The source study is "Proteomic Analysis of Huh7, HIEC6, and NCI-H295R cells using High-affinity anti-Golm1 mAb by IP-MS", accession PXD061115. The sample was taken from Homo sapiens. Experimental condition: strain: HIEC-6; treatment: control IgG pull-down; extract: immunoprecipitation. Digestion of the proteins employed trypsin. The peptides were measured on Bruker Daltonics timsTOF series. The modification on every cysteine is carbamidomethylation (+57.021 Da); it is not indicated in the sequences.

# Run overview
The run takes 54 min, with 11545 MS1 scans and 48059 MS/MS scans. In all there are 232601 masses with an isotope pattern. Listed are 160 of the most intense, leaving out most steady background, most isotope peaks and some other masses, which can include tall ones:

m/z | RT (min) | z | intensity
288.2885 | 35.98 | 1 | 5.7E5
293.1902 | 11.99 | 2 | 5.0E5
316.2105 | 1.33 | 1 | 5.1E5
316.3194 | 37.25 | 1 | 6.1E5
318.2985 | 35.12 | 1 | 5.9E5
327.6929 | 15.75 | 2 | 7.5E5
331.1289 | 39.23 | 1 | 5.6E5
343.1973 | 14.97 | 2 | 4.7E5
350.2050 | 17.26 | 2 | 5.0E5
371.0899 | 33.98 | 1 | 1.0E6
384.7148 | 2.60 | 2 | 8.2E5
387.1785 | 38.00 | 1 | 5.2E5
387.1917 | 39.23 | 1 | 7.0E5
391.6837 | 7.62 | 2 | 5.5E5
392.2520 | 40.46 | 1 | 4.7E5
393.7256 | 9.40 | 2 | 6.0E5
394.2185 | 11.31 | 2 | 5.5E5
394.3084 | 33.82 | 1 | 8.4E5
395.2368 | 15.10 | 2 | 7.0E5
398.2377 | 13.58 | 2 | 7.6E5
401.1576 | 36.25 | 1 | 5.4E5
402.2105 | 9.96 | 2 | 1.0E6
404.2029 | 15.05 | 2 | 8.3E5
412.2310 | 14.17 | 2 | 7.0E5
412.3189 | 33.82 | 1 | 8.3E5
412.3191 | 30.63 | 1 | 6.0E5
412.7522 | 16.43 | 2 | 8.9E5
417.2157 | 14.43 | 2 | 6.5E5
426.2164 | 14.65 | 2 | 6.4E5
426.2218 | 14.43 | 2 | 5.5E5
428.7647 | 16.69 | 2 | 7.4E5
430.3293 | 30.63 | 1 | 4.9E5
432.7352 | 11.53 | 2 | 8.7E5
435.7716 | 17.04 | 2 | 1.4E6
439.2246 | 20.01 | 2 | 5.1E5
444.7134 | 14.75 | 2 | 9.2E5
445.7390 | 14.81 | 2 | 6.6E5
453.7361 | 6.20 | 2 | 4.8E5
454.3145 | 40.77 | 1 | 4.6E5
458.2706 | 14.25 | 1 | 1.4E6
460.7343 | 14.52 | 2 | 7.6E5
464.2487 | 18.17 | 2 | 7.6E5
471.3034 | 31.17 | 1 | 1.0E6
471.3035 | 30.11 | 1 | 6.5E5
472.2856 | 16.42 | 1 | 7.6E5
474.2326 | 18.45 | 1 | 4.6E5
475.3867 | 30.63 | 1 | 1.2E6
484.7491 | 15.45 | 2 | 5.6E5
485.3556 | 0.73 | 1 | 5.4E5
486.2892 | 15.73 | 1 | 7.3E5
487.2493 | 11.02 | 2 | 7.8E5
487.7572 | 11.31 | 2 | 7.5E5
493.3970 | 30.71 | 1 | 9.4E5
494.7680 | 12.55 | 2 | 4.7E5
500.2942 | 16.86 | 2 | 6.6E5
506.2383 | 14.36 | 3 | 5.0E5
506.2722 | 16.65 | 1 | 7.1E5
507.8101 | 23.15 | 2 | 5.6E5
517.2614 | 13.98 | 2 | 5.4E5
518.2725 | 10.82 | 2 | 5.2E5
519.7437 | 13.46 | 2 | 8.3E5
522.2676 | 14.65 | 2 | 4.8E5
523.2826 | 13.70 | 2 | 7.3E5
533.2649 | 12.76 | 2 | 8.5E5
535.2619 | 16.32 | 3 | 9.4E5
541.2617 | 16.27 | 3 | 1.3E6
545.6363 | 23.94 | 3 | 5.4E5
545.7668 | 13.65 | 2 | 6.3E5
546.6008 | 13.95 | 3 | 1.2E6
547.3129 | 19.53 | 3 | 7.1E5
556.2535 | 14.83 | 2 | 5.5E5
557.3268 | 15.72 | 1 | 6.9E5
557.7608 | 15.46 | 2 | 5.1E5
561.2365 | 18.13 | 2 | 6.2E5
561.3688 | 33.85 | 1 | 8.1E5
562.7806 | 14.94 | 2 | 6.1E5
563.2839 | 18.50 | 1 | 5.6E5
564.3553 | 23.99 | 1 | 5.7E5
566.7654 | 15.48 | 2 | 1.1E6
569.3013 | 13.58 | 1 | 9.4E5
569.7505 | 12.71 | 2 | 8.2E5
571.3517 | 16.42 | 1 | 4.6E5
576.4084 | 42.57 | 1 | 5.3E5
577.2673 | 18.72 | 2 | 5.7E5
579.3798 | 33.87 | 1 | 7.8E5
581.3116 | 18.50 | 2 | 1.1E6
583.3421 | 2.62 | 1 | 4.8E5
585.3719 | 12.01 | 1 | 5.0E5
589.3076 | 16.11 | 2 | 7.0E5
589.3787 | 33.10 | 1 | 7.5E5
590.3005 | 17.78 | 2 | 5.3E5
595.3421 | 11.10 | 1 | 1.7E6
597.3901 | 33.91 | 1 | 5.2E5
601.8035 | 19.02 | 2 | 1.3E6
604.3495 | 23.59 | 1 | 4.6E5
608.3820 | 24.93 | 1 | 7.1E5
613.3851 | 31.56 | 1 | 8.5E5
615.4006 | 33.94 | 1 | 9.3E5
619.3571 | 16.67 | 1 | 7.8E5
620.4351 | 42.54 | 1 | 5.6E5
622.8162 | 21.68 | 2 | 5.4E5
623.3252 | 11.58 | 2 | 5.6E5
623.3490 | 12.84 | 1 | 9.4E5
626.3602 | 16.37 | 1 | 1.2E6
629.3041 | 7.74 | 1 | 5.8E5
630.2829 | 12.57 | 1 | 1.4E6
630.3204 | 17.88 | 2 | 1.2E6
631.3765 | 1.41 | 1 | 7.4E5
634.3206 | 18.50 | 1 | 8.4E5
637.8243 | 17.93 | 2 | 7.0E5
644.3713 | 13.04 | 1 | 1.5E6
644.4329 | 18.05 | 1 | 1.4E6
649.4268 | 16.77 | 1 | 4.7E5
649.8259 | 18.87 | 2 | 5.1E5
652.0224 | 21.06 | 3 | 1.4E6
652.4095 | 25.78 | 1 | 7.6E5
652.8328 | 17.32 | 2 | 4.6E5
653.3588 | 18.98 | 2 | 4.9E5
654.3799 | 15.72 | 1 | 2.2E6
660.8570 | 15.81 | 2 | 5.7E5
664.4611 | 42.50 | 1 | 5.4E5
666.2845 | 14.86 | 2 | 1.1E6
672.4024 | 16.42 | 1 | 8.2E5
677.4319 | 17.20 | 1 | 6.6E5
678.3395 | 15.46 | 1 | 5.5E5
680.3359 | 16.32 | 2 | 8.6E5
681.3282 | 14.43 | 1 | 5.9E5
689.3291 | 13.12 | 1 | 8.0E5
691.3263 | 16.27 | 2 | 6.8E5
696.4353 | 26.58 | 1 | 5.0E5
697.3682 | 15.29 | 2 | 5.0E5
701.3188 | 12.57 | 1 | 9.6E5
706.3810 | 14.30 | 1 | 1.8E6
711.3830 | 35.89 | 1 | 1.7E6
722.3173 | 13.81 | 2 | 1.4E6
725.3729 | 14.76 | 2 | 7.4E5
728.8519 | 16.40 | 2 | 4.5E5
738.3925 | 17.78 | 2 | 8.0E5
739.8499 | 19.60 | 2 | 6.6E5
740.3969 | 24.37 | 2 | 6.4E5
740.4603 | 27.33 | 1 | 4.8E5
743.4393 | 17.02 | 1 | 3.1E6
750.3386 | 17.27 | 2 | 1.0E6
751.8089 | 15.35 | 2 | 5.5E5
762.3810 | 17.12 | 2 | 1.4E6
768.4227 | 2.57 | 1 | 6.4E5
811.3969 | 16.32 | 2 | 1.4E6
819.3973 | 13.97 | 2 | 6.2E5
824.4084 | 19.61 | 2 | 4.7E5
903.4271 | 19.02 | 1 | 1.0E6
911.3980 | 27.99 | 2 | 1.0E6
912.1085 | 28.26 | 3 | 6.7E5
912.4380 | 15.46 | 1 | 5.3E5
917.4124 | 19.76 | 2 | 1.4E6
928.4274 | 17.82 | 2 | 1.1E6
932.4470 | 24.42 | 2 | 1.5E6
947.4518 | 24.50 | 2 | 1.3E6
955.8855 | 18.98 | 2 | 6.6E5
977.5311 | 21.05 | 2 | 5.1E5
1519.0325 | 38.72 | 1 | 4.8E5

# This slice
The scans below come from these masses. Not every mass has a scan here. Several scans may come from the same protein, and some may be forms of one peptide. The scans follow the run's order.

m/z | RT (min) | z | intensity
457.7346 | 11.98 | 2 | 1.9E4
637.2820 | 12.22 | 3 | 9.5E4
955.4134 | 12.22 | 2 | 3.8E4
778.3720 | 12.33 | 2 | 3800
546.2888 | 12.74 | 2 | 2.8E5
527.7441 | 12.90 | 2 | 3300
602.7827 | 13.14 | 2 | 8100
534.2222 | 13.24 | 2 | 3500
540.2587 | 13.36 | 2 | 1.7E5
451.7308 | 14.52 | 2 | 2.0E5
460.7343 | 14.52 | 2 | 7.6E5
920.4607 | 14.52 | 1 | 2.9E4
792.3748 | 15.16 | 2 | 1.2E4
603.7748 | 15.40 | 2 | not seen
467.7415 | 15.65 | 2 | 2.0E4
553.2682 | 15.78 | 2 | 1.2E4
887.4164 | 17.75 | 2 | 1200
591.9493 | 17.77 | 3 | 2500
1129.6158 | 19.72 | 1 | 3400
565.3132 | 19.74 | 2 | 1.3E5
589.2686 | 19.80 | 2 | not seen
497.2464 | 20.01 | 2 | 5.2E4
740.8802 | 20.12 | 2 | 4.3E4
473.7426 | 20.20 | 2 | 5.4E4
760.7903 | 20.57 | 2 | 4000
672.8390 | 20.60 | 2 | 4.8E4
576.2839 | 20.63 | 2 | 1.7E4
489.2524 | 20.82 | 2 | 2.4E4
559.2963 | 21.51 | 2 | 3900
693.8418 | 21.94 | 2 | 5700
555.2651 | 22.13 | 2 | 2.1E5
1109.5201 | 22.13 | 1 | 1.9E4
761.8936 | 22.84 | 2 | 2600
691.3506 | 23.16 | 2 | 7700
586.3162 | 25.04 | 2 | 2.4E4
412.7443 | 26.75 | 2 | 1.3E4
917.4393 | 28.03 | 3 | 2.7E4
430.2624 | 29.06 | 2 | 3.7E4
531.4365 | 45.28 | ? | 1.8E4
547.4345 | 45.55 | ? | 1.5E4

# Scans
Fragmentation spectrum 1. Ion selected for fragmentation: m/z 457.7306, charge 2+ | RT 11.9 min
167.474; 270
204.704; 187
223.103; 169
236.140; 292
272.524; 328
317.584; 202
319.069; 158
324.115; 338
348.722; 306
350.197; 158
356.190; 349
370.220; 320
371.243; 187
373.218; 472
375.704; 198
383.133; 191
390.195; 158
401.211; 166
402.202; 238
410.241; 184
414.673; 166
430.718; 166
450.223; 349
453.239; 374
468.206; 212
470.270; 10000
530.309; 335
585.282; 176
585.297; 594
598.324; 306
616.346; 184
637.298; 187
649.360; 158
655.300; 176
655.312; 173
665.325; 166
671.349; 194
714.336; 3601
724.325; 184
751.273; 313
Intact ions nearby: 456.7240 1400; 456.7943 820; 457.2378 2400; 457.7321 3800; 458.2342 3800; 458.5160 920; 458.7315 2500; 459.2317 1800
Peptide: SLEDPPTR (prob. 98%)
From: Leucine zipper protein 1 (LUZP1, Q86V48)
Peak identities: {"y3": 373.218, "y4": 470.270, "y5": 585.297, "y6": 714.336, "y3-NH3": 356.190, "y4-NH3": 453.239}

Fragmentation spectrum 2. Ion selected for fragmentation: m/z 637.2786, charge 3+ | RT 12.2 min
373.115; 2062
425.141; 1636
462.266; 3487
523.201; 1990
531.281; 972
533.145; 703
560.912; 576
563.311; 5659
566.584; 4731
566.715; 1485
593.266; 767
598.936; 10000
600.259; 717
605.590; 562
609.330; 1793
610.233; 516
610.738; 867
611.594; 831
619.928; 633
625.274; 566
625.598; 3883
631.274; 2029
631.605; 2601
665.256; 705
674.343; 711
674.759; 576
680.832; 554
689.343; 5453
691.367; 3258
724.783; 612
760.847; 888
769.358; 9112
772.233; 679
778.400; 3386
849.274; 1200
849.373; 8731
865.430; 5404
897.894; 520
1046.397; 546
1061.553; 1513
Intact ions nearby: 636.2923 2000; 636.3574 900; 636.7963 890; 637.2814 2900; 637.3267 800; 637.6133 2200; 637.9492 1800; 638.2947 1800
Peptide: DPCCCRPVSSTQTVSR (prob. 95%)
Peak identities: {"y4": 462.266, "y6": 691.367, "y7": 778.400, "y8": 865.430, "y10": 1061.553, "y10++": 531.281, "y11++": 609.330, "y12++": 689.343, "y13++": 769.358, "y14++": 849.373, "y14+++": 566.584, "y15++": 897.894, "y15+++": 598.936, "b3": 373.115, "b4": 533.145, "b6": 849.274, "b6++": 425.141, "b8++": 523.201, "b9++": 566.715, "b10++": 610.233, "b12++": 724.783, "y6-NH3": 674.343, "y12-NH3++": 680.832, "y13-NH3++": 760.847, "parent-H2O+++": 631.274, "parent-NH3+++": 631.605}

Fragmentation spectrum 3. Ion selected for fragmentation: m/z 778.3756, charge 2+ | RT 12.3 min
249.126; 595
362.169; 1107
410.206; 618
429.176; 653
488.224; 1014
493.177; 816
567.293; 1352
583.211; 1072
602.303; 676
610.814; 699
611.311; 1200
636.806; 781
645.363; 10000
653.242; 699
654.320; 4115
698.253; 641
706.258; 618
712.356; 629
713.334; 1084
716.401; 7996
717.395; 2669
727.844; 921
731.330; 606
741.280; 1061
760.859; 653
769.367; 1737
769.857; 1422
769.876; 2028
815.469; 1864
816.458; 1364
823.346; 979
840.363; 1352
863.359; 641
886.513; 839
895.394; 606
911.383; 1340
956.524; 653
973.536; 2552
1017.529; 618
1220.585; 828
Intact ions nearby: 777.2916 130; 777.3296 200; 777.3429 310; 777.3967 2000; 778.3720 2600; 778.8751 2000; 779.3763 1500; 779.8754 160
Peptide: TFSSCSAVAPKTGSR (prob. 99%)
Peak identities: {"y6": 645.363, "y7": 716.401, "y8": 815.469, "y9": 886.513, "y10": 973.536, "y11++": 567.293, "y12": 1220.585, "y12++": 610.814, "y13++": 654.320, "y14++": 727.844, "b2": 249.126, "b5": 583.211, "b7": 741.280, "b8": 840.363, "b9": 911.383, "y10-NH3": 956.524, "y12-NH3++": 602.303, "parent-H2O++": 769.367, "parent-NH3++": 769.876}

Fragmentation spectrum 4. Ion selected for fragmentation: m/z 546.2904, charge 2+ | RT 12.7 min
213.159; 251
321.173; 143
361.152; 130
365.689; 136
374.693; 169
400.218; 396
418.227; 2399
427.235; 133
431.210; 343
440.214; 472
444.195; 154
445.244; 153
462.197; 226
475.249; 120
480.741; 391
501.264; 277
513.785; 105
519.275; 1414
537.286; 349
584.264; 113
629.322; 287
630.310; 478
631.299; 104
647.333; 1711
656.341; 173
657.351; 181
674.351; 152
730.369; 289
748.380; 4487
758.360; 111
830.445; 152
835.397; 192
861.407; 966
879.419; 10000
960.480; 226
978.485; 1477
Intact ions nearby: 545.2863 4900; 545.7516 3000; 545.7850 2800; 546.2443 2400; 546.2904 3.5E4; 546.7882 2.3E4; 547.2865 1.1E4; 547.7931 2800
Peptide: IVMTQTPSSK (prob. 99%)
Peak identities: {"y3": 321.173, "y4": 418.227, "y5": 519.275, "y6": 647.333, "y7": 748.380, "y7++": 374.693, "y8": 879.419, "y8++": 440.214, "y9": 978.485, "b2": 213.159, "b4": 445.244, "b6": 674.351, "y4-H2O": 400.218, "y5-H2O": 501.264, "y6-H2O": 629.322, "y6-NH3": 630.310, "y7-H2O": 730.369, "y7-H2O++": 365.689, "y8-H2O": 861.407, "y8-H2O++": 431.210, "y9-H2O": 960.480, "y9-H2O++": 480.741, "b4-H2O": 427.235, "b6-H2O": 656.341, "parent-H2O++": 537.286, "int. MTQ": 361.152, "int. MTQT": 462.197}

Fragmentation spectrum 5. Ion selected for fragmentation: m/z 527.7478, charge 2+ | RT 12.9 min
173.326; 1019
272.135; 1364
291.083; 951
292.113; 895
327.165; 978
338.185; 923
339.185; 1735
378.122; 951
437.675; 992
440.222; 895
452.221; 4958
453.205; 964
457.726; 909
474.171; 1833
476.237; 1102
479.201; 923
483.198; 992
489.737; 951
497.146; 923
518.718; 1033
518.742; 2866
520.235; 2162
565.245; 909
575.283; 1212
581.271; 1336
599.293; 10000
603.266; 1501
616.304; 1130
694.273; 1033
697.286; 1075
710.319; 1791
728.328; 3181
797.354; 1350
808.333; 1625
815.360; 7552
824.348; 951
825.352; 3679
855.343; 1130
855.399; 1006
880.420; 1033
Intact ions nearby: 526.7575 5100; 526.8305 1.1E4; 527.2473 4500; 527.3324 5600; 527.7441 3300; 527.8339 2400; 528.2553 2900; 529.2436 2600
Peptide: [Gln->pyro-Glu]-QKSEFYNR (prob. 99%)
From: Pleckstrin homology-like domain family B member 2 (PHLDB2, Q86SQ0)
Peak identities: {"y3": 452.221, "y4": 599.293, "y5": 728.328, "y6": 815.360, "b3": 327.165, "b5": 603.266, "y2-NH3": 272.135, "y5-H2O": 710.319, "y6-H2O": 797.354, "parent-H2O++": 518.742}

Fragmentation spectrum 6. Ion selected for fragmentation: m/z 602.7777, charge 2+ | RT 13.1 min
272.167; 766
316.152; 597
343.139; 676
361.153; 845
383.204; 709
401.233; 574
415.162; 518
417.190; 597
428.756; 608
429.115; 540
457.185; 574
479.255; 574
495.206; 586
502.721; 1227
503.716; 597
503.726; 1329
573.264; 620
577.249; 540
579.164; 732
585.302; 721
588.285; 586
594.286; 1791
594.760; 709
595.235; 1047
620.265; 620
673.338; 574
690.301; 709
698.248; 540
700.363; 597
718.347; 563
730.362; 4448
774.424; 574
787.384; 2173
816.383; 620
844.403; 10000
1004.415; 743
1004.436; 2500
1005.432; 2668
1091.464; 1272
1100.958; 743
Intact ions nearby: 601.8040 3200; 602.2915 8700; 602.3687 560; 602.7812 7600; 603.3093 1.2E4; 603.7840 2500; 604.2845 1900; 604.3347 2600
Peptide: LSCGGGCLQPR (prob. 99%)
Peak identities: {"y2": 272.167, "y5": 673.338, "y6": 730.362, "y7": 787.384, "y8": 844.403, "y9": 1004.436, "y9++": 502.721, "y10": 1091.464, "b3": 361.153, "y3-NH3": 383.204, "b3-H2O": 343.139, "b5-H2O": 457.185, "y9 iso1": 1005.432}

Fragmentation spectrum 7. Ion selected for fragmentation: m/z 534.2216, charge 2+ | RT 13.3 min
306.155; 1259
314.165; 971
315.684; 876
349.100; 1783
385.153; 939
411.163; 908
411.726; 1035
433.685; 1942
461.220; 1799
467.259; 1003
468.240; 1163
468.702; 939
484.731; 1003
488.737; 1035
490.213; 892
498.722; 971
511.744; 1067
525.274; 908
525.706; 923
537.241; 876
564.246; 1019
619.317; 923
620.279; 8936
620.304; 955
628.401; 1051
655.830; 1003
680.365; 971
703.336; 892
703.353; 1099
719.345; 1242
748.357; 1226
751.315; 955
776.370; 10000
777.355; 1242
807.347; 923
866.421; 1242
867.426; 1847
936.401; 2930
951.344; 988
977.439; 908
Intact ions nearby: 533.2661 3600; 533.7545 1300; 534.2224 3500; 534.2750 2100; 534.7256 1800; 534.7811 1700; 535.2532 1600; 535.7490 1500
Peptide: MCGVGEQMR (prob. 99%)
From: Inositol 1,4,5-trisphosphate-gated calcium channel ITPR3 (ITPR3, Q14573)
Peak identities: {"y2": 306.155, "y5": 620.279, "y6": 719.345, "y7": 776.370, "y8": 936.401, "y8++": 468.702, "b3": 349.100, "parent-NH3++": 525.706}

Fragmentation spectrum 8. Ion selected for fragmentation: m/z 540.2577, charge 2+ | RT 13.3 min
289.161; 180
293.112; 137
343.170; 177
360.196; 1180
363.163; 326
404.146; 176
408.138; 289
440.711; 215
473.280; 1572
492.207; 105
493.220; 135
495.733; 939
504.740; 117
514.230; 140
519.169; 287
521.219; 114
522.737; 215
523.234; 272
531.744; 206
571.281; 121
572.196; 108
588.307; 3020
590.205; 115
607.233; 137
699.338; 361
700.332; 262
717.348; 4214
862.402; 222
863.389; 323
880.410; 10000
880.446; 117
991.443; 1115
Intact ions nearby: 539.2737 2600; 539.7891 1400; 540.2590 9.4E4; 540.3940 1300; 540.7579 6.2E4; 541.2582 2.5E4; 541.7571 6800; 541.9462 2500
Peptide: AQYEDIANR (prob. 99%)
From: Keratin, type II cytoskeletal 8 (KRT8, P05787) (or a close relative)
Peak identities: {"y2": 289.161, "y3": 360.196, "y4": 473.280, "y5": 588.307, "y6": 717.348, "y7": 880.410, "y7++": 440.711, "y8++": 504.740, "b3": 363.163, "b4": 492.207, "b5": 607.233, "y3-NH3": 343.170, "y5-NH3": 571.281, "y6-H2O": 699.338, "y6-NH3": 700.332, "y7-H2O": 862.402, "y7-NH3": 863.389, "y8-NH3": 991.443, "y8-H2O++": 495.733, "b5-NH3": 590.205, "parent-NH3++": 531.744, "int. YE": 293.112, "int. YED": 408.138, "int. YEDI": 521.219}

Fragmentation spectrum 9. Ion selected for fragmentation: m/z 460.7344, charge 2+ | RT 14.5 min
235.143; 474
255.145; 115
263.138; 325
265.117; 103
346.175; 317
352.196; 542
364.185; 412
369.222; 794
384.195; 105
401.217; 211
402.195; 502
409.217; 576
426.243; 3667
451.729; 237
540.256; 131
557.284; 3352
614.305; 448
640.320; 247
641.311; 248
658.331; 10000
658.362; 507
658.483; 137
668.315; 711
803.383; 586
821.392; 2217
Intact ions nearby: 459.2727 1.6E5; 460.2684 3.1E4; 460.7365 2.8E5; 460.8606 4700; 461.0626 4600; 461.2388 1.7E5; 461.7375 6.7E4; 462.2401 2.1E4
Peptide: VYTMGPPR (prob. 99%)
Peak identities: {"y3": 369.222, "y4": 426.243, "y5": 557.284, "y6": 658.331, "y7": 821.392, "b2": 263.138, "b3": 364.185, "y2-NH3": 255.145, "y3-NH3": 352.196, "y4-NH3": 409.217, "y5-NH3": 540.256, "y6-H2O": 640.320, "y7-H2O": 803.383, "y7-H2O++": 402.195, "b3-H2O": 346.175, "a2": 235.143, "parent-H2O++": 451.729, "int. YT": 265.117}

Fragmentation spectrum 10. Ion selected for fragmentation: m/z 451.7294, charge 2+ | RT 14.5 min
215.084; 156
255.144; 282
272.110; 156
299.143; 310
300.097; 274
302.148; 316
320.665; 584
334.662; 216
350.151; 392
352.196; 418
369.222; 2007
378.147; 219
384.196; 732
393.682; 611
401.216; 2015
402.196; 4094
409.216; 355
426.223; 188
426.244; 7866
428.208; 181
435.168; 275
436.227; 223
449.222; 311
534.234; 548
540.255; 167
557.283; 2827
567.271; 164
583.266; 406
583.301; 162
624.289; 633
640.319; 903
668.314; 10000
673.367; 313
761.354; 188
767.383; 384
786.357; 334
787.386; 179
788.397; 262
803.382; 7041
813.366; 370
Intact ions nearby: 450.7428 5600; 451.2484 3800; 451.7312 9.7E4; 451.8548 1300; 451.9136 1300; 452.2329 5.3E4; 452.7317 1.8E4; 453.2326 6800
Relative to scan 9, this peptide measures about 18.01 Da lighter. The peaks in common include scan 9's y3, y4 and y5. Moved by the same mass: scan 9's y6 to 640.319, y7 to 803.382.
Peptide: VYT[Dehydrated]MGPPR (prob. 90%)
Peak identities: {"y3": 369.222, "y4": 426.244, "y5": 557.283, "y6": 640.319, "y6++": 320.665, "y7": 803.382, "y7++": 402.196, "b5": 534.234, "y2-NH3": 255.144, "y3-NH3": 352.196, "y4-NH3": 409.216, "y5-NH3": 540.255, "y7-NH3": 786.357, "y7-NH3++": 393.682, "int. T[Dehydrated]M": 215.084, "int. YT[Dehydrated]M": 378.147, "int. YT[Dehydrated]MG": 435.168}

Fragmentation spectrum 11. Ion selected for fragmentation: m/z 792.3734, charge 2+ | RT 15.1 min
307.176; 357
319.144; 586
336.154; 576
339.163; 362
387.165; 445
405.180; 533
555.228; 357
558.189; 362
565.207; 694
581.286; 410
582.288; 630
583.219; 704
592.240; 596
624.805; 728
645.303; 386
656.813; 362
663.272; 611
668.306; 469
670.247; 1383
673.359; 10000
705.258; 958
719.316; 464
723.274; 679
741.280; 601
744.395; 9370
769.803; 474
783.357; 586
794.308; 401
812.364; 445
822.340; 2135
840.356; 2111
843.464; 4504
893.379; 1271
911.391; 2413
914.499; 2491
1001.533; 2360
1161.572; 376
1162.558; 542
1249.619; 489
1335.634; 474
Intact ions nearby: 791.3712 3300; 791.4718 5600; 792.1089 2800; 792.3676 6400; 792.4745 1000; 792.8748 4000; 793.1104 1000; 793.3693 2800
Peptide: TFSSCSAVAPKTGS[Formyl]R (prob. 40%); alternatively TFSSCSAVAPK[Formyl]TGSR (prob. 30%); alternatively TFSSCSAVAPKT[Formyl]GSR (prob. 10%); alternatively another sequence or form (prob. 20%)
Positional isomers that this scan does not fully resolve.
Peak identities, assuming the first: {"y6": 673.359, "y7": 744.395, "y8": 843.464, "y9": 914.499, "y10": 1001.533, "y11": 1161.572, "y11++": 581.286, "y12++": 624.805, "y13": 1335.634, "b3": 336.154, "b5": 583.219, "b6": 670.247, "b7": 741.280, "b8": 840.356, "b9": 911.391, "b4-H2O": 405.180, "b5-H2O": 565.207, "b7-H2O": 723.274, "b8-H2O": 822.340, "b9-H2O": 893.379}

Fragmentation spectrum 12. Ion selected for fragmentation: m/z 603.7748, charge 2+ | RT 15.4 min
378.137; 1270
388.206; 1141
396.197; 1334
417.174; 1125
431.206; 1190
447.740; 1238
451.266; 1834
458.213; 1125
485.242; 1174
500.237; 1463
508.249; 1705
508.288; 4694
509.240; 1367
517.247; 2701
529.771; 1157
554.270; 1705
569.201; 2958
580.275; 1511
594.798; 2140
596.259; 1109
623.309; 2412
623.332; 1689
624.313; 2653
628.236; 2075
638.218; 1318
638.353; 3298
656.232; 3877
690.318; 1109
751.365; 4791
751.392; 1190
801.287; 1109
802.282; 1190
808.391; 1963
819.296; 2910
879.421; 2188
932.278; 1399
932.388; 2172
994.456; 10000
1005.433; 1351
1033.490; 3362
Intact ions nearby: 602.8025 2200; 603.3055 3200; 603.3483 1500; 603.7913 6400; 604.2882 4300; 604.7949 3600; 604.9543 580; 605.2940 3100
Peptide: [Acetyl]-MEEHSYIQK (prob. 99%)
From: Pleckstrin homology-like domain family B member 2 (PHLDB2, Q86SQ0)
Peak identities: {"y5": 638.353, "y6++": 388.206, "y8": 1033.490, "y8++": 517.247, "b4": 569.201, "b5": 656.232, "b6": 819.296, "b7": 932.388, "y8-H2O++": 508.249, "b5-H2O": 638.218, "b6-H2O": 801.287, "a5": 628.236}

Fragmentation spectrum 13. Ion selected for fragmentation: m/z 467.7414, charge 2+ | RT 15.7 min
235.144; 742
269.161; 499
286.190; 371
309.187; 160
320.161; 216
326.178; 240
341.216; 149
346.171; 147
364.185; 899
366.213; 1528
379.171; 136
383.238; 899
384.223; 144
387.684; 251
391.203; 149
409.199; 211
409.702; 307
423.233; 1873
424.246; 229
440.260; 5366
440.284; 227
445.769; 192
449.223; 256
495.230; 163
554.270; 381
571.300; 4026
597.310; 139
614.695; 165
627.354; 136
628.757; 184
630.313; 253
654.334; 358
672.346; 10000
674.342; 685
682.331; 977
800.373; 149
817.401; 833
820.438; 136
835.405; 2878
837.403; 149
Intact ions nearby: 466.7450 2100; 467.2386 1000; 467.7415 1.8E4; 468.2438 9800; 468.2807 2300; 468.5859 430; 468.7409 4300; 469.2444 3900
Against scan 9, the neutral mass is about 14.01 Da heavier. Shared peaks include that scan's b3. Shifted by that mass: that scan's y3 to 383.238, y4 to 440.260, y5 to 571.300, y6 to 672.346, y7 to 835.405.
Peptide: VYTMGPPR[Methyl] (prob. 90%)
Peak identities: {"y2": 286.190, "y3": 383.238, "y4": 440.260, "y5": 571.300, "y6": 672.346, "y7": 835.405, "b3": 364.185, "b4": 495.230, "y2-NH3": 269.161, "y3-NH3": 366.213, "y4-NH3": 423.233, "y5-NH3": 554.270, "y6-H2O": 654.334, "y7-H2O": 817.401, "y7-H2O++": 409.199, "b3-H2O": 346.171, "a2": 235.144}

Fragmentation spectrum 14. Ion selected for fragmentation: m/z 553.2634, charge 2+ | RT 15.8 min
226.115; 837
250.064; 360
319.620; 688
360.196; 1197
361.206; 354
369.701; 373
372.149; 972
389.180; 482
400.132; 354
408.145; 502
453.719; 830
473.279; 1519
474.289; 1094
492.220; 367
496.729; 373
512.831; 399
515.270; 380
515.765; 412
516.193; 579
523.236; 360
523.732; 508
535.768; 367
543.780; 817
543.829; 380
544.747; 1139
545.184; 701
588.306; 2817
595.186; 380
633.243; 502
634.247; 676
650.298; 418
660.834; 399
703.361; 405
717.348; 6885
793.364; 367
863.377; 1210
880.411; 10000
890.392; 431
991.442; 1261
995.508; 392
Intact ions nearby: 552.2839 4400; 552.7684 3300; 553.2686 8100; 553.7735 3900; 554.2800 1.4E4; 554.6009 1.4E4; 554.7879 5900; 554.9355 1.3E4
Compared with scan 8, the neutral mass is about 26.01 Da heavier. Recurring here: that scan's y3, y4, y5, y6 and y7. Moved by the same mass: scan 8's b3 to 389.180, b5 to 633.243.
Peptide: [Delta:H(2)C(2)]-AQYEDIANR (prob. 85%); alternatively another sequence or form (prob. 15%)
From: Keratin, type II cytoskeletal 8 (KRT8, P05787) (or a close relative)
Peak identities: {"y3": 360.196, "y4": 473.279, "y5": 588.306, "y6": 717.348, "y7": 880.411, "b2": 226.115, "b3": 389.180, "b5": 633.243, "y7-NH3": 863.377, "y8-NH3": 991.442, "b3-NH3": 372.149, "parent-NH3++": 544.747}

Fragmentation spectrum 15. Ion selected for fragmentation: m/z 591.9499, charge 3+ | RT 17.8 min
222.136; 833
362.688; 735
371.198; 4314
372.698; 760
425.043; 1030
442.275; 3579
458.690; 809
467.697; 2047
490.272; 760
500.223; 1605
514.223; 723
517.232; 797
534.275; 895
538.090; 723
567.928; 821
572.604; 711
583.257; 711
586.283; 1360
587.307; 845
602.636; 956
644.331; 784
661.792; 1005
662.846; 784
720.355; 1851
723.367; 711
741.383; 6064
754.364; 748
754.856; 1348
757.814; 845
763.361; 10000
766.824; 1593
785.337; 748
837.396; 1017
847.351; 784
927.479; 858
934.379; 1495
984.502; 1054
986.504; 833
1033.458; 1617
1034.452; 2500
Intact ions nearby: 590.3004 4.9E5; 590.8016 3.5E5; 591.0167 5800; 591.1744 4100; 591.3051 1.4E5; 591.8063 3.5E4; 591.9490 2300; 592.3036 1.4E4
Peptide: TFSDTTHGSVPSDPLGR (prob. 90%)
From: Leucine zipper protein 1 (LUZP1, Q86V48)
Peak identities: {"y4": 442.275, "y6": 644.331, "y7": 741.383, "y7++": 371.198, "y9": 927.479, "y10": 984.502, "y15++": 763.361, "b8": 847.351, "b9": 934.379, "b9++": 467.697, "b10": 1033.458, "b10++": 517.232, "y7-H2O": 723.367, "y7-NH3++": 362.688, "y15-H2O++": 754.364, "y15-NH3++": 754.856, "b9-H2O++": 458.690, "parent-NH3+++": 586.283}

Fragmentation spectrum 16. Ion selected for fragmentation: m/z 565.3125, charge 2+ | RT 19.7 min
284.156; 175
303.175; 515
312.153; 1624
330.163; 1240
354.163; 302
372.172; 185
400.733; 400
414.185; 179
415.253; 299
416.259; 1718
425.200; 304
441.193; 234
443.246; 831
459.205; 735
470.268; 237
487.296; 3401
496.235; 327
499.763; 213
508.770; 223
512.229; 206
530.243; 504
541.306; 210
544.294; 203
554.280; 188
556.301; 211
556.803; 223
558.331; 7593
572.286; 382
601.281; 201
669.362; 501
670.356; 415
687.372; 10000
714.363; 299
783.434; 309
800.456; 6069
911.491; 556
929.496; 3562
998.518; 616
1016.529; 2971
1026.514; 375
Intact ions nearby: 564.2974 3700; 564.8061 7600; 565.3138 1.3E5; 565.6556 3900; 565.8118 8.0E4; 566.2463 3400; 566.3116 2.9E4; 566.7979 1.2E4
Peptide: LSELEAALQR (prob. 99%)
From: Keratin, type II cytoskeletal 8 (KRT8, P05787) (or a close relative)
Peak identities: {"y2": 303.175, "y3": 416.259, "y4": 487.296, "y5": 558.331, "y6": 687.372, "y7": 800.456, "y7++": 400.733, "y8": 929.496, "y9": 1016.529, "y9++": 508.770, "b3": 330.163, "b4": 443.246, "b5": 572.286, "b7": 714.363, "y4-NH3": 470.268, "y5-NH3": 541.306, "y6-H2O": 669.362, "y7-NH3": 783.434, "y8-H2O": 911.491, "y9-H2O": 998.518, "y9-H2O++": 499.763, "b3-H2O": 312.153, "b5-H2O": 554.280, "a4": 415.253, "a5": 544.294, "parent-H2O++": 556.301, "parent-NH3++": 556.803, "int. ELE-H2O": 354.163, "int. ELE": 372.172, "int. SELE": 459.205}

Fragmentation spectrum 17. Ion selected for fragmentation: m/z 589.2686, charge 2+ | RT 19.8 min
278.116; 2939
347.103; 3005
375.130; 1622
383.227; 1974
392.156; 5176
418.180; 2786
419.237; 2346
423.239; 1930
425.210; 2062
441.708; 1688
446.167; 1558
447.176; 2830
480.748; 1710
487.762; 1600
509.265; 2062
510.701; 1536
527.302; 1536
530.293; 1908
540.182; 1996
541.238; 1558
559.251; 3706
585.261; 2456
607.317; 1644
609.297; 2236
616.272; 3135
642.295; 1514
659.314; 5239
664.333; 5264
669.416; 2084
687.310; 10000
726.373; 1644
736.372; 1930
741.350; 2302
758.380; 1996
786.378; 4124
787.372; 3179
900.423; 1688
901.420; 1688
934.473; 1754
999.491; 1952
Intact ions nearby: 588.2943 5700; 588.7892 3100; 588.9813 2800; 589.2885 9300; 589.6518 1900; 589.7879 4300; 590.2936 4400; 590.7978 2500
Peptide: LCEGVGAVNVC (prob. 99%)
Peak identities: {"y2": 278.116, "y3": 392.156, "b5": 559.251, "b6": 616.272, "b7": 687.310, "b8": 786.378, "b9": 900.423, "b10": 999.491, "y3-NH3": 375.130, "b5-H2O": 541.238, "a7": 659.314, "a8": 758.380, "int. CEG": 347.103, "int. CEGV": 446.167, "b9 iso1": 901.420}

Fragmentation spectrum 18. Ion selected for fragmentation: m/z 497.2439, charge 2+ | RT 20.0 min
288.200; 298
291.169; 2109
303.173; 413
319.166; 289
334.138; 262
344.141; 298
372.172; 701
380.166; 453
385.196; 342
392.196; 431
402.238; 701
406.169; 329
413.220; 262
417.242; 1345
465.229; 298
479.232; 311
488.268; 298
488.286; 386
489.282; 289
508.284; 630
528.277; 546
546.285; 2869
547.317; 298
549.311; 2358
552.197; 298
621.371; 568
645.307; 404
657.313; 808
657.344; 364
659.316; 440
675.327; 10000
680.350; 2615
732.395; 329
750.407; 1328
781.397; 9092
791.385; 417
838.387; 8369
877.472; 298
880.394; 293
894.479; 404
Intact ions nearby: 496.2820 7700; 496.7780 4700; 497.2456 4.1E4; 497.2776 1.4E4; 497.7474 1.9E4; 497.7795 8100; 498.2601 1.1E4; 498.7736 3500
Peptide: [Acetyl]-LYEEEIR (prob. 75%); alternatively [Acetyl]-LYEEELR (prob. 5%); alternatively another sequence or form (prob. 20%)
I/L variants: identical fragment masses.
From: Keratin, type II cytoskeletal 8 (KRT8, P05787) (or a close relative)
Peak identities, assuming the first: {"y2": 288.200, "y3": 417.242, "y4": 546.285, "y5": 675.327, "y6": 838.387, "b2": 319.166, "y4-H2O": 528.277, "y5-H2O": 657.313, "a2": 291.169, "int. EEI": 372.172}

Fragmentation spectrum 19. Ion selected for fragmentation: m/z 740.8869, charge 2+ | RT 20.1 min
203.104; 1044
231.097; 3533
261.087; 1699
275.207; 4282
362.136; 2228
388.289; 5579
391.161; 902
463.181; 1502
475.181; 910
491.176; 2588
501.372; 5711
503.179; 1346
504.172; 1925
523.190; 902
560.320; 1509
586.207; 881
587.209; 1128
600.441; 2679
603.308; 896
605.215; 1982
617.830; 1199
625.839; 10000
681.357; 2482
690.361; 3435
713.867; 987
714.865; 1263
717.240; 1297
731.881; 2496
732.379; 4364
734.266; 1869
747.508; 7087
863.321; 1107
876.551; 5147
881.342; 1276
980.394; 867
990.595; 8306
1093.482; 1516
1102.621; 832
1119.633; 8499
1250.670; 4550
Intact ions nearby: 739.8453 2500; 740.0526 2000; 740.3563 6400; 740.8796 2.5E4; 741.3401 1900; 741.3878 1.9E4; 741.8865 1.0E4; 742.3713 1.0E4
Peptide: TEMENEFVLIKK (prob. 99%)
From: Keratin, type II cytoskeletal 8 (KRT8, P05787) (or a close relative)
Peak identities: {"y2": 275.207, "y3": 388.289, "y4": 501.372, "y5": 600.441, "y6": 747.508, "y7": 876.551, "y8": 990.595, "y9": 1119.633, "y9++": 560.320, "y10": 1250.670, "y10++": 625.839, "y11++": 690.361, "b2": 231.097, "b3": 362.136, "b4": 491.176, "b5": 605.215, "b6": 734.266, "b8": 980.394, "b9": 1093.482, "y11-H2O++": 681.357, "b5-H2O": 587.209, "b6-NH3": 717.240, "b7-H2O": 863.321, "a2": 203.104, "a4": 463.181, "parent-H2O++": 731.881, "parent-NH3++": 732.379, "int. EM": 261.087, "int. NEF": 391.161, "int. EMEN": 504.172}

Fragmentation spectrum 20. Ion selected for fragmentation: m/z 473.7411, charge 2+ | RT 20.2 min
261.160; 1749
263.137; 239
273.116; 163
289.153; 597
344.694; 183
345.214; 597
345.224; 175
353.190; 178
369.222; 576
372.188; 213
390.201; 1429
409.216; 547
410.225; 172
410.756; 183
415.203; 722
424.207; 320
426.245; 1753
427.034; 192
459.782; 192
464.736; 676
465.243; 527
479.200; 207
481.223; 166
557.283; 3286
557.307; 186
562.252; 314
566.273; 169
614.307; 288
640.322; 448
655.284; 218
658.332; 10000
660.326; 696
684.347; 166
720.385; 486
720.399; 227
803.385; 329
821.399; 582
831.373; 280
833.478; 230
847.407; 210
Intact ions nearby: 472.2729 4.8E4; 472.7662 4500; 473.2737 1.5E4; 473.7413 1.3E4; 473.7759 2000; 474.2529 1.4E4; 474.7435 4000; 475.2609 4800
Relative to scan 9, this peptide measures about 26.01 Da heavier. The peaks in common include scan 9's y3, y4, y5, y6 and y7. Moved by the same mass: scan 9's b2 to 289.153, b3 to 390.201.
Peptide: [Delta:H(2)C(2)]-VYTMGPPR (prob. 80%); alternatively another sequence or form (prob. 20%)
Peak identities: {"y3": 369.222, "y4": 426.245, "y5": 557.283, "y6": 658.332, "y7": 821.399, "b2": 289.153, "b3": 390.201, "y4-NH3": 409.216, "y6-H2O": 640.322, "y7-H2O": 803.385, "b3-H2O": 372.188, "a2": 261.160, "parent-H2O++": 464.736}

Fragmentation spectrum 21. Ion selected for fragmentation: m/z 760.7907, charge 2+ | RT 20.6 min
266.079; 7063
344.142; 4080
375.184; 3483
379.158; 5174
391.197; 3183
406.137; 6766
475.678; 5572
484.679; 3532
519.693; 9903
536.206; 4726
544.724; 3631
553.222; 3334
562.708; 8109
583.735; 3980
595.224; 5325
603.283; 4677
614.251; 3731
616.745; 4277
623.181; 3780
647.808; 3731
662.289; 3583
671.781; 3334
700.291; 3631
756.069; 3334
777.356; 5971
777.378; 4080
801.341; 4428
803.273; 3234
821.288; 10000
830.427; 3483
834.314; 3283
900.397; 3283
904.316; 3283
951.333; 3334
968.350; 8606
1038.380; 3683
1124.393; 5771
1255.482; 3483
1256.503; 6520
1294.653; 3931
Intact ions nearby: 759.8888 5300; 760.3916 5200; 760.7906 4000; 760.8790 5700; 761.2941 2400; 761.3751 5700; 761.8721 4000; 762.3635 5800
Peptide: TGSCCGPTFSSLSC (prob. 99%)
Peak identities: {"y2": 266.079, "y3": 379.158, "y5": 553.222, "y6": 700.291, "y7": 801.341, "b4": 406.137, "b6": 623.181, "b8": 821.288, "b9": 968.350, "b12": 1255.482, "b8-H2O": 803.273, "b11-H2O": 1124.393, "int. SSLS": 375.184}

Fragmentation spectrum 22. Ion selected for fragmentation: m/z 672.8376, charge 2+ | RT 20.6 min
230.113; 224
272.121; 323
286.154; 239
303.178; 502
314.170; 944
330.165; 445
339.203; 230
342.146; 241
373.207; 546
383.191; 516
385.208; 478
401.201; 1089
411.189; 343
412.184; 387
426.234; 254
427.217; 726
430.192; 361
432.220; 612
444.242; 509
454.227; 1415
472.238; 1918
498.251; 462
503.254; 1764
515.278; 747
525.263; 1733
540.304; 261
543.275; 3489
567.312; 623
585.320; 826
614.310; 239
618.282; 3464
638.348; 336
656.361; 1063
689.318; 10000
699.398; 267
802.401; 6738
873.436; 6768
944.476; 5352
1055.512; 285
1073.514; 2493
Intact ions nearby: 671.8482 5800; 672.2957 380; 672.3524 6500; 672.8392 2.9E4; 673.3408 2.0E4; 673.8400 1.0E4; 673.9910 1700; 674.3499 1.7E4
Peptide: ASLEAAIADAEQR (prob. 99%)
From: Keratin, type II cytoskeletal 8 (KRT8, P05787) (or a close relative)
Peak identities: {"y2": 303.178, "y3": 432.220, "y4": 503.254, "y5": 618.282, "y6": 689.318, "y7": 802.401, "y8": 873.436, "y9": 944.476, "y10": 1073.514, "b4": 401.201, "b5": 472.238, "b6": 543.275, "b7": 656.361, "y10-H2O": 1055.512, "b4-H2O": 383.191, "b5-H2O": 454.227, "b6-H2O": 525.263, "b7-H2O": 638.348, "a4": 373.207, "a5": 444.242, "a6": 515.278, "int. EAA": 272.121, "int. LEA": 314.170, "int. SLE": 330.165, "int. LEAA": 385.208}

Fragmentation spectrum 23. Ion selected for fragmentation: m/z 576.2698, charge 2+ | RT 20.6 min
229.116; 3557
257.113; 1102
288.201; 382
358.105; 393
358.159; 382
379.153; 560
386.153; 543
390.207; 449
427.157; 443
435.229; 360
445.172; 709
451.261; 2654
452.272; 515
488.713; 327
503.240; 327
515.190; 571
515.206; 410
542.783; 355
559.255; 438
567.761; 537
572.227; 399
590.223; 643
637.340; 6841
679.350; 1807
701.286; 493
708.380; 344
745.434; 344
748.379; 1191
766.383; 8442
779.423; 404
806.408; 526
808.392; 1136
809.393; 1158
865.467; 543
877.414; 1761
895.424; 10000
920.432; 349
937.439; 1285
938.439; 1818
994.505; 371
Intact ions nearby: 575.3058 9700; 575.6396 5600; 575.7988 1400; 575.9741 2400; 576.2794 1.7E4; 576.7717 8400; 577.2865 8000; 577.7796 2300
Peptide: [Acetyl]-DVEEWYIR (prob. 85%); alternatively another sequence or form (prob. 15%)
Peak identities: {"y2": 288.201, "y3": 451.261, "y4": 637.340, "y5": 766.383, "y6": 895.424, "y7": 994.505, "b2": 257.113, "b3": 386.153, "b4": 515.206, "b5": 701.286, "y5-H2O": 748.379, "y6-H2O": 877.414, "a2": 229.116, "a3": 358.159, "parent-NH3++": 567.761, "int. EEW-H2O": 427.157, "int. EEW": 445.172}

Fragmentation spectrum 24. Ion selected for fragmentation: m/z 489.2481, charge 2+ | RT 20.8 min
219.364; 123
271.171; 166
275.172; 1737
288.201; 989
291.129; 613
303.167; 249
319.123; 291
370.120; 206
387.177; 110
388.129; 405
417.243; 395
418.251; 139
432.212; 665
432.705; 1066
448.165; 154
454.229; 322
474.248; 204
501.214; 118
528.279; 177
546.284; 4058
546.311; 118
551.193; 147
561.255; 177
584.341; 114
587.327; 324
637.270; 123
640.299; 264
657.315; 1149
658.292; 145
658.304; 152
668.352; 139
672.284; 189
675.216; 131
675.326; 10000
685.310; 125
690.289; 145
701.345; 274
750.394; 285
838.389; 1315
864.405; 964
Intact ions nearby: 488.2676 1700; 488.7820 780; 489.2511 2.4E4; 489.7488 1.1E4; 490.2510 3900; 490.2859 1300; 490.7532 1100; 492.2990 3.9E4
Peptide: [Delta:H(2)C(2)]-LYEEEIR (prob. 65%); alternatively [Delta:H(2)C(2)]-LYEEELR (prob. 5%); alternatively another sequence or form (prob. 30%)
I/L variants: identical fragment masses.
From: Keratin, type II cytoskeletal 8 (KRT8, P05787) (or a close relative), if the peptide is right
Peak identities, assuming the first: {"y2": 288.201, "y3": 417.243, "y4": 546.284, "y5": 675.326, "y6": 838.389, "b2": 303.167, "b3": 432.212, "b4": 561.255, "b5": 690.289, "y2-NH3": 271.171, "y4-H2O": 528.279, "y5-H2O": 657.315, "y5-NH3": 658.304, "b5-H2O": 672.284, "a2": 275.172, "int. EEEI": 501.214, "int. YEEE": 551.193}

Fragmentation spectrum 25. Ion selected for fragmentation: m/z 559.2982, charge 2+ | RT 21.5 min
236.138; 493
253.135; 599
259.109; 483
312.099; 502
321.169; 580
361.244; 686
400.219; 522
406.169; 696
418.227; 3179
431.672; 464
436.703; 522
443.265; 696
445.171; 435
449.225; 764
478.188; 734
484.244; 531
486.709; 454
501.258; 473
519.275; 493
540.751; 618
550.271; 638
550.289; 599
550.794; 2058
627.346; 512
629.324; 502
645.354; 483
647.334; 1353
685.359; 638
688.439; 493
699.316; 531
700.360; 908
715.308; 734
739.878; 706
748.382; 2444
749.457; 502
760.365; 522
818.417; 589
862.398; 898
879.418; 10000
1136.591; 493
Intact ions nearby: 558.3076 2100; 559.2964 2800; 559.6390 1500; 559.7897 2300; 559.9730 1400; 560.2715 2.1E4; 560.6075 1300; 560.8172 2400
Against scan 4, this peptide measures about 26.02 Da heavier. Recurring here: scan 4's y4, y5, y6, y7 and y8. Moved by the same mass: that scan's b6 to 700.360.
Peptide: [Delta:H(2)C(2)]-IVMTQTPSSK (prob. 85%); alternatively another sequence or form (prob. 15%)
Peak identities: {"y4": 418.227, "y5": 519.275, "y6": 647.334, "y7": 748.382, "y8": 879.418, "b6": 700.360, "y4-H2O": 400.219, "y5-H2O": 501.258, "y6-H2O": 629.324, "y8-NH3": 862.398, "parent-H2O++": 550.289}

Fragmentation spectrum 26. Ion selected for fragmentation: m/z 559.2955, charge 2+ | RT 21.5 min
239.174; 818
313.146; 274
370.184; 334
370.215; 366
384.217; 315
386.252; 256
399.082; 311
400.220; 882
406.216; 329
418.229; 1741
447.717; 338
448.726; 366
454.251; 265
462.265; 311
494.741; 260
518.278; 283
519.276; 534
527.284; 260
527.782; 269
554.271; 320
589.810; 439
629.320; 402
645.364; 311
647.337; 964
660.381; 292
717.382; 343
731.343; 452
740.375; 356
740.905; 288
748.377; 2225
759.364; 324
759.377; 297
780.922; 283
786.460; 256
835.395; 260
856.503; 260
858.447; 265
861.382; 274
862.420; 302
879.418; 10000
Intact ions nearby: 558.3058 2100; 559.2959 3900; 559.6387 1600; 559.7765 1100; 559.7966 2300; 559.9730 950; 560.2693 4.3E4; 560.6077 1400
Same precursor as scan 25 and at about the same time. Recurring here: that scan's y4, y5, y6, y7 and y8.
Peptide: [Delta:H(2)C(2)]-IVMTQTPSSK (prob. 85%); alternatively another sequence or form (prob. 15%)
Peak identities: {"y4": 418.229, "y5": 519.276, "y6": 647.337, "y7": 748.377, "y8": 879.418, "b2": 239.174, "b3": 370.215, "y4-H2O": 400.220, "y6-H2O": 629.320, "y7-NH3": 731.343}

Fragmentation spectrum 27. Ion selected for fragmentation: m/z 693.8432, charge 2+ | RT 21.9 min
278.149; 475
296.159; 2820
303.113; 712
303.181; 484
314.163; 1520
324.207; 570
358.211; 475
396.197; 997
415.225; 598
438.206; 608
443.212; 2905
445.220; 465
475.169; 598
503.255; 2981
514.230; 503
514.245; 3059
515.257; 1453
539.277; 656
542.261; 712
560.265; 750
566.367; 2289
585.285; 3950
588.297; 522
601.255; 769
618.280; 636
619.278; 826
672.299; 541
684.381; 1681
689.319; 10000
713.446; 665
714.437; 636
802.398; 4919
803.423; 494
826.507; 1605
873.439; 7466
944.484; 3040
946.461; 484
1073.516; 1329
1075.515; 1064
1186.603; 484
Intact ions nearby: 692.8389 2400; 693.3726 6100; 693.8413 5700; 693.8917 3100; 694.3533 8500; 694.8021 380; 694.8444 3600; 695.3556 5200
Compared with scan 22, this peptide measures about 42.01 Da heavier. Recurring here: that scan's y4, y5, y6, y7, y8, y9 and y10. Shifted by that mass: scan 22's b4 to 443.212, b5 to 514.245, b6 to 585.285.
Peptide: [Acetyl]-ASLEAAIADAEQR (prob. 90%)
From: Keratin, type II cytoskeletal 8 (KRT8, P05787) (or a close relative)
Peak identities: {"y4": 503.255, "y5": 618.280, "y6": 689.319, "y7": 802.398, "y8": 873.439, "y9": 944.484, "y10": 1073.516, "y11": 1186.603, "b4": 443.212, "b5": 514.245, "b6": 585.285, "y5-NH3": 601.255, "y6-NH3": 672.299, "b3-H2O": 296.159}

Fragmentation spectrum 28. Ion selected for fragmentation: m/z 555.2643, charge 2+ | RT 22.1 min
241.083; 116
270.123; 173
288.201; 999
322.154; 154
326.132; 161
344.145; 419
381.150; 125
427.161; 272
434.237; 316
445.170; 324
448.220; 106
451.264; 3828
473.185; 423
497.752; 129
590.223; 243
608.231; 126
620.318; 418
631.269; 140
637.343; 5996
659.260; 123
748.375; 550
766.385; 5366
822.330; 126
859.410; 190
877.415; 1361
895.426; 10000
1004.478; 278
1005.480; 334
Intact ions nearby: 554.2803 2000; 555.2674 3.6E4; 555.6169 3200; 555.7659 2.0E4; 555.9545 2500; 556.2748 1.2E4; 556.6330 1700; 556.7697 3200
Compared with scan 23, this peptide measures about 42.01 Da lighter. Recurring here: scan 23's y2, y3, y4, y5 and y6. Moved by the same mass: that scan's b3 to 344.145, b4 to 473.185, b5 to 659.260.
Peptide: DVEEWYIR (prob. 99%)
Peak identities: {"y2": 288.201, "y3": 451.264, "y4": 637.343, "y5": 766.385, "y6": 895.426, "y6++": 448.220, "y7++": 497.752, "b3": 344.145, "b4": 473.185, "b5": 659.260, "b6": 822.330, "y3-NH3": 434.237, "y4-NH3": 620.318, "y5-H2O": 748.375, "y6-H2O": 877.415, "b3-H2O": 326.132, "a5": 631.269, "int. EEW-H2O": 427.161, "int. EEW": 445.170, "int. EEWY": 608.231}

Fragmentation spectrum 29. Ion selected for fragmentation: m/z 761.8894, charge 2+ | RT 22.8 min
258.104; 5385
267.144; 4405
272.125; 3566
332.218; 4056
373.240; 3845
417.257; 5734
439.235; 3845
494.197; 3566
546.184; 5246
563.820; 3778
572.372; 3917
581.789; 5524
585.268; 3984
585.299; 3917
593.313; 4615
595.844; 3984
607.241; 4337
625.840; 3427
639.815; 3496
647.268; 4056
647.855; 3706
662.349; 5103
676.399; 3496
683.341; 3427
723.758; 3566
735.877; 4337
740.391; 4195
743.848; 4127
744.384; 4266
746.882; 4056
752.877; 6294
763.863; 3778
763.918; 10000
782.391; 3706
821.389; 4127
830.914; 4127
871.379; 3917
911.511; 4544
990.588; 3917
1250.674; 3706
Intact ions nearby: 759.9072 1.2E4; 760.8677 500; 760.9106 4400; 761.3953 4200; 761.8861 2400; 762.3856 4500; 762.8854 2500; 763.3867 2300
Peptide: no confident match

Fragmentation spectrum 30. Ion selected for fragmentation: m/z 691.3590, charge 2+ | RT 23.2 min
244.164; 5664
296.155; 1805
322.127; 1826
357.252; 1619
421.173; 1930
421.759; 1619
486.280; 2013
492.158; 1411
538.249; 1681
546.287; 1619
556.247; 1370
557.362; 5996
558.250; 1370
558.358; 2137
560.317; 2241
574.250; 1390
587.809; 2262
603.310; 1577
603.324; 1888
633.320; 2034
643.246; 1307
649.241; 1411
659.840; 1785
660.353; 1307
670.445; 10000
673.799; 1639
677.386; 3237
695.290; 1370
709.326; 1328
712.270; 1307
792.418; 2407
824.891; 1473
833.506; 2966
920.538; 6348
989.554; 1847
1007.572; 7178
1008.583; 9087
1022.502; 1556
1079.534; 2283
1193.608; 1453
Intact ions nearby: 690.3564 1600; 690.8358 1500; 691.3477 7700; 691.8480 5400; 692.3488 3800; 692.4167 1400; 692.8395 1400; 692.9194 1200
Peptide: ASSESSYLSILPK (prob. 99%)
From: Pleckstrin homology-like domain family B member 2 (PHLDB2, Q86SQ0)
Peak identities: {"y2": 244.164, "y5": 557.362, "y6": 670.445, "y7": 833.506, "y8": 920.538, "y9": 1007.572, "b7": 712.270, "y9-H2O": 989.554, "y11-H2O++": 603.324, "y9 iso1": 1008.583}

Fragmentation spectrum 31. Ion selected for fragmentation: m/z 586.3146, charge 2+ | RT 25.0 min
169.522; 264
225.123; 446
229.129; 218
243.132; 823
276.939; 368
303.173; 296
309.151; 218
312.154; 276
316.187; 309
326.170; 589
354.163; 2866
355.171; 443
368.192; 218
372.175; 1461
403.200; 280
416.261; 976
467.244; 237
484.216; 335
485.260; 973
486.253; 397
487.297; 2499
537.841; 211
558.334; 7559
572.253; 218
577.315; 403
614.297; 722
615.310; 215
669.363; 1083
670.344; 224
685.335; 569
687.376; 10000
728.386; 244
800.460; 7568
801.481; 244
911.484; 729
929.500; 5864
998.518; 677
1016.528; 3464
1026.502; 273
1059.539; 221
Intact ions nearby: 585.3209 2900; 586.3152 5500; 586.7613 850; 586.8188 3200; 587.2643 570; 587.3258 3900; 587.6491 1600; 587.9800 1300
Relative to scan 16, the neutral mass is about 42.00 Da heavier. Shared peaks include scan 16's y2, y3, y4, y5, y6, y7, y8 and y9. Shifted by that mass: scan 16's b3 to 372.175, b4 to 485.260, b5 to 614.297.
Peptide: [Acetyl]-LSELEAALQR (prob. 85%); alternatively another sequence or form (prob. 15%)
From: Keratin, type II cytoskeletal 8 (KRT8, P05787) (or a close relative)
Peak identities: {"y2": 303.173, "y3": 416.261, "y4": 487.297, "y5": 558.334, "y6": 687.376, "y7": 800.460, "y8": 929.500, "y9": 1016.528, "b2": 243.132, "b3": 372.175, "b4": 485.260, "b5": 614.297, "b6": 685.335, "y6-H2O": 669.363, "y6-NH3": 670.344, "y8-H2O": 911.484, "y9-H2O": 998.518, "b2-H2O": 225.123, "b3-H2O": 354.163, "b4-H2O": 467.244, "parent-H2O++": 577.315}

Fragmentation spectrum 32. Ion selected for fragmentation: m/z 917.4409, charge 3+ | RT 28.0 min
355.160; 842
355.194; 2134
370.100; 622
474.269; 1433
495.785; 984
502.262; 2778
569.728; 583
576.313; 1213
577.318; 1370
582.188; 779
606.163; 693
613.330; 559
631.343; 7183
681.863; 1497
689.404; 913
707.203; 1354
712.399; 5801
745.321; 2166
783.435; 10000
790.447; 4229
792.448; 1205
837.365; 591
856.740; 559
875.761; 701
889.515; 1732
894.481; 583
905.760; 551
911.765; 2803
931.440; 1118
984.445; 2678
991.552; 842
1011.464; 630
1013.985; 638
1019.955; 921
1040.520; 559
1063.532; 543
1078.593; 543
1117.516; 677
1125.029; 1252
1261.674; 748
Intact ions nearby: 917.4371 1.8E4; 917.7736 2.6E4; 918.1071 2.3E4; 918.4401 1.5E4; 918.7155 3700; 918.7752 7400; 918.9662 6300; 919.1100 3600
Peptide: APSVFPLAP[Oxidation]CCGDTPSSTVTLGCLVK (prob. 30%); alternatively another sequence or form (prob. 70%)
Peak identities: {"y5": 576.313, "y6": 689.404, "y7": 790.447, "y8": 889.515, "y9++": 495.785, "y12": 1261.674, "y12++": 631.343, "y13++": 681.863, "y18++": 984.445, "y19++": 1019.955, "y21++": 1125.029, "b4": 355.194, "b5": 502.262, "b7": 712.399, "b8": 783.435, "a5": 474.269, "parent-NH3+++": 911.765, "int. P[Oxidation]CCGD": 606.163}

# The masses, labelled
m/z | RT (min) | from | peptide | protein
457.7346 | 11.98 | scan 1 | SLEDPPTR | LUZP1
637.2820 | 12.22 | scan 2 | DPCCCRPVSSTQTVSR | -
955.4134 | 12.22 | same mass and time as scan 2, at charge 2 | DPCCCRPVSSTQTVSR | -
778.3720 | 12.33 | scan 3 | TFSSCSAVAPKTGSR | -
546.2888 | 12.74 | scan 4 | IVMTQTPSSK | -
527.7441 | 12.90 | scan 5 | [Gln->pyro-Glu]-QKSEFYNR | PHLDB2
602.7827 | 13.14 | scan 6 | LSCGGGCLQPR | -
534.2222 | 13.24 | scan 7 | MCGVGEQMR | ITPR3
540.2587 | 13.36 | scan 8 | AQYEDIANR | KRT8 (or a close relative)
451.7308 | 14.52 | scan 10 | VYT[Dehydrated]MGPPR | -
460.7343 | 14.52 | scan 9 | VYTMGPPR | -
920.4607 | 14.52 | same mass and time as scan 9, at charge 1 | VYTMGPPR | -
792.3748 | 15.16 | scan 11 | TFSSCSAVAPKTGS[Formyl]R (only a guess) | -
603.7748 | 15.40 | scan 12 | [Acetyl]-MEEHSYIQK | PHLDB2
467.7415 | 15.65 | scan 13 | VYTMGPPR[Methyl] | -
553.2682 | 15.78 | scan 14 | [Delta:H(2)C(2)]-AQYEDIANR | KRT8 (or a close relative)
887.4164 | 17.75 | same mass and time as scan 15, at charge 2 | TFSDTTHGSVPSDPLGR | LUZP1
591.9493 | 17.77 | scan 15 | TFSDTTHGSVPSDPLGR | LUZP1
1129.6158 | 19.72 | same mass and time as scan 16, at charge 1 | LSELEAALQR | KRT8 (or a close relative)
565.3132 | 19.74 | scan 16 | LSELEAALQR | KRT8 (or a close relative)
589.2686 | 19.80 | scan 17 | LCEGVGAVNVC | -
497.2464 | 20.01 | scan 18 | [Acetyl]-LYEEEIR (I or L uncertain) | KRT8 (or a close relative)
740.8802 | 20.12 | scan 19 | TEMENEFVLIKK | KRT8 (or a close relative)
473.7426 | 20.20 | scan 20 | [Delta:H(2)C(2)]-VYTMGPPR (uncertain) | -
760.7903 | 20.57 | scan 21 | TGSCCGPTFSSLSC | -
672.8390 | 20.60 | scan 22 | ASLEAAIADAEQR | KRT8 (or a close relative)
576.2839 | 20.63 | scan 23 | [Acetyl]-DVEEWYIR | -
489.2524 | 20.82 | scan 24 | [Delta:H(2)C(2)]-LYEEEIR (uncertain) | KRT8 (or a close relative), if the peptide is right
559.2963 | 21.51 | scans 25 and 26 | [Delta:H(2)C(2)]-IVMTQTPSSK | -
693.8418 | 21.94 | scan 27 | [Acetyl]-ASLEAAIADAEQR | KRT8 (or a close relative)
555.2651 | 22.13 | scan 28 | DVEEWYIR | -
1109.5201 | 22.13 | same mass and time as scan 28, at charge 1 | DVEEWYIR | -
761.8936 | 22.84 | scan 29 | unassigned | -
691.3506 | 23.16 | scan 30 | ASSESSYLSILPK | PHLDB2
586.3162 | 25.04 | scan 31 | [Acetyl]-LSELEAALQR | KRT8 (or a close relative)
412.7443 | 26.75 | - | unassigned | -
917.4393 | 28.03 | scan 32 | APSVFPLAP[Oxidation]CCGDTPSSTVTLGCLVK (only a guess) | -
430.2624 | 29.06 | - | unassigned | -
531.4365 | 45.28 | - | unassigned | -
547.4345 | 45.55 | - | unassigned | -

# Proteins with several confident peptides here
- Scans 1 and 15: 2 peptides of Leucine zipper protein 1 (LUZP1, Q86V48). These scans cover residues 510-526 and 932-939 of its 1076 residues.
- Scans 5, 12 and 30: 3 peptides of Pleckstrin homology-like domain family B member 2 (PHLDB2, Q86SQ0). These scans cover residues 1-9, 561-573 and 970-977 of its 1253 residues.
- Scans 8, 14, 16, 18, 19, 22, 27 and 31: 5 peptides of Keratin, type II cytoskeletal 8 (KRT8, P05787). These scans cover residues 187-198, 227-233, 265-273, 329-341 and 353-362 of its 483 residues. 2 of the peptides could also come from a close relative. Scan 24 may belong here too.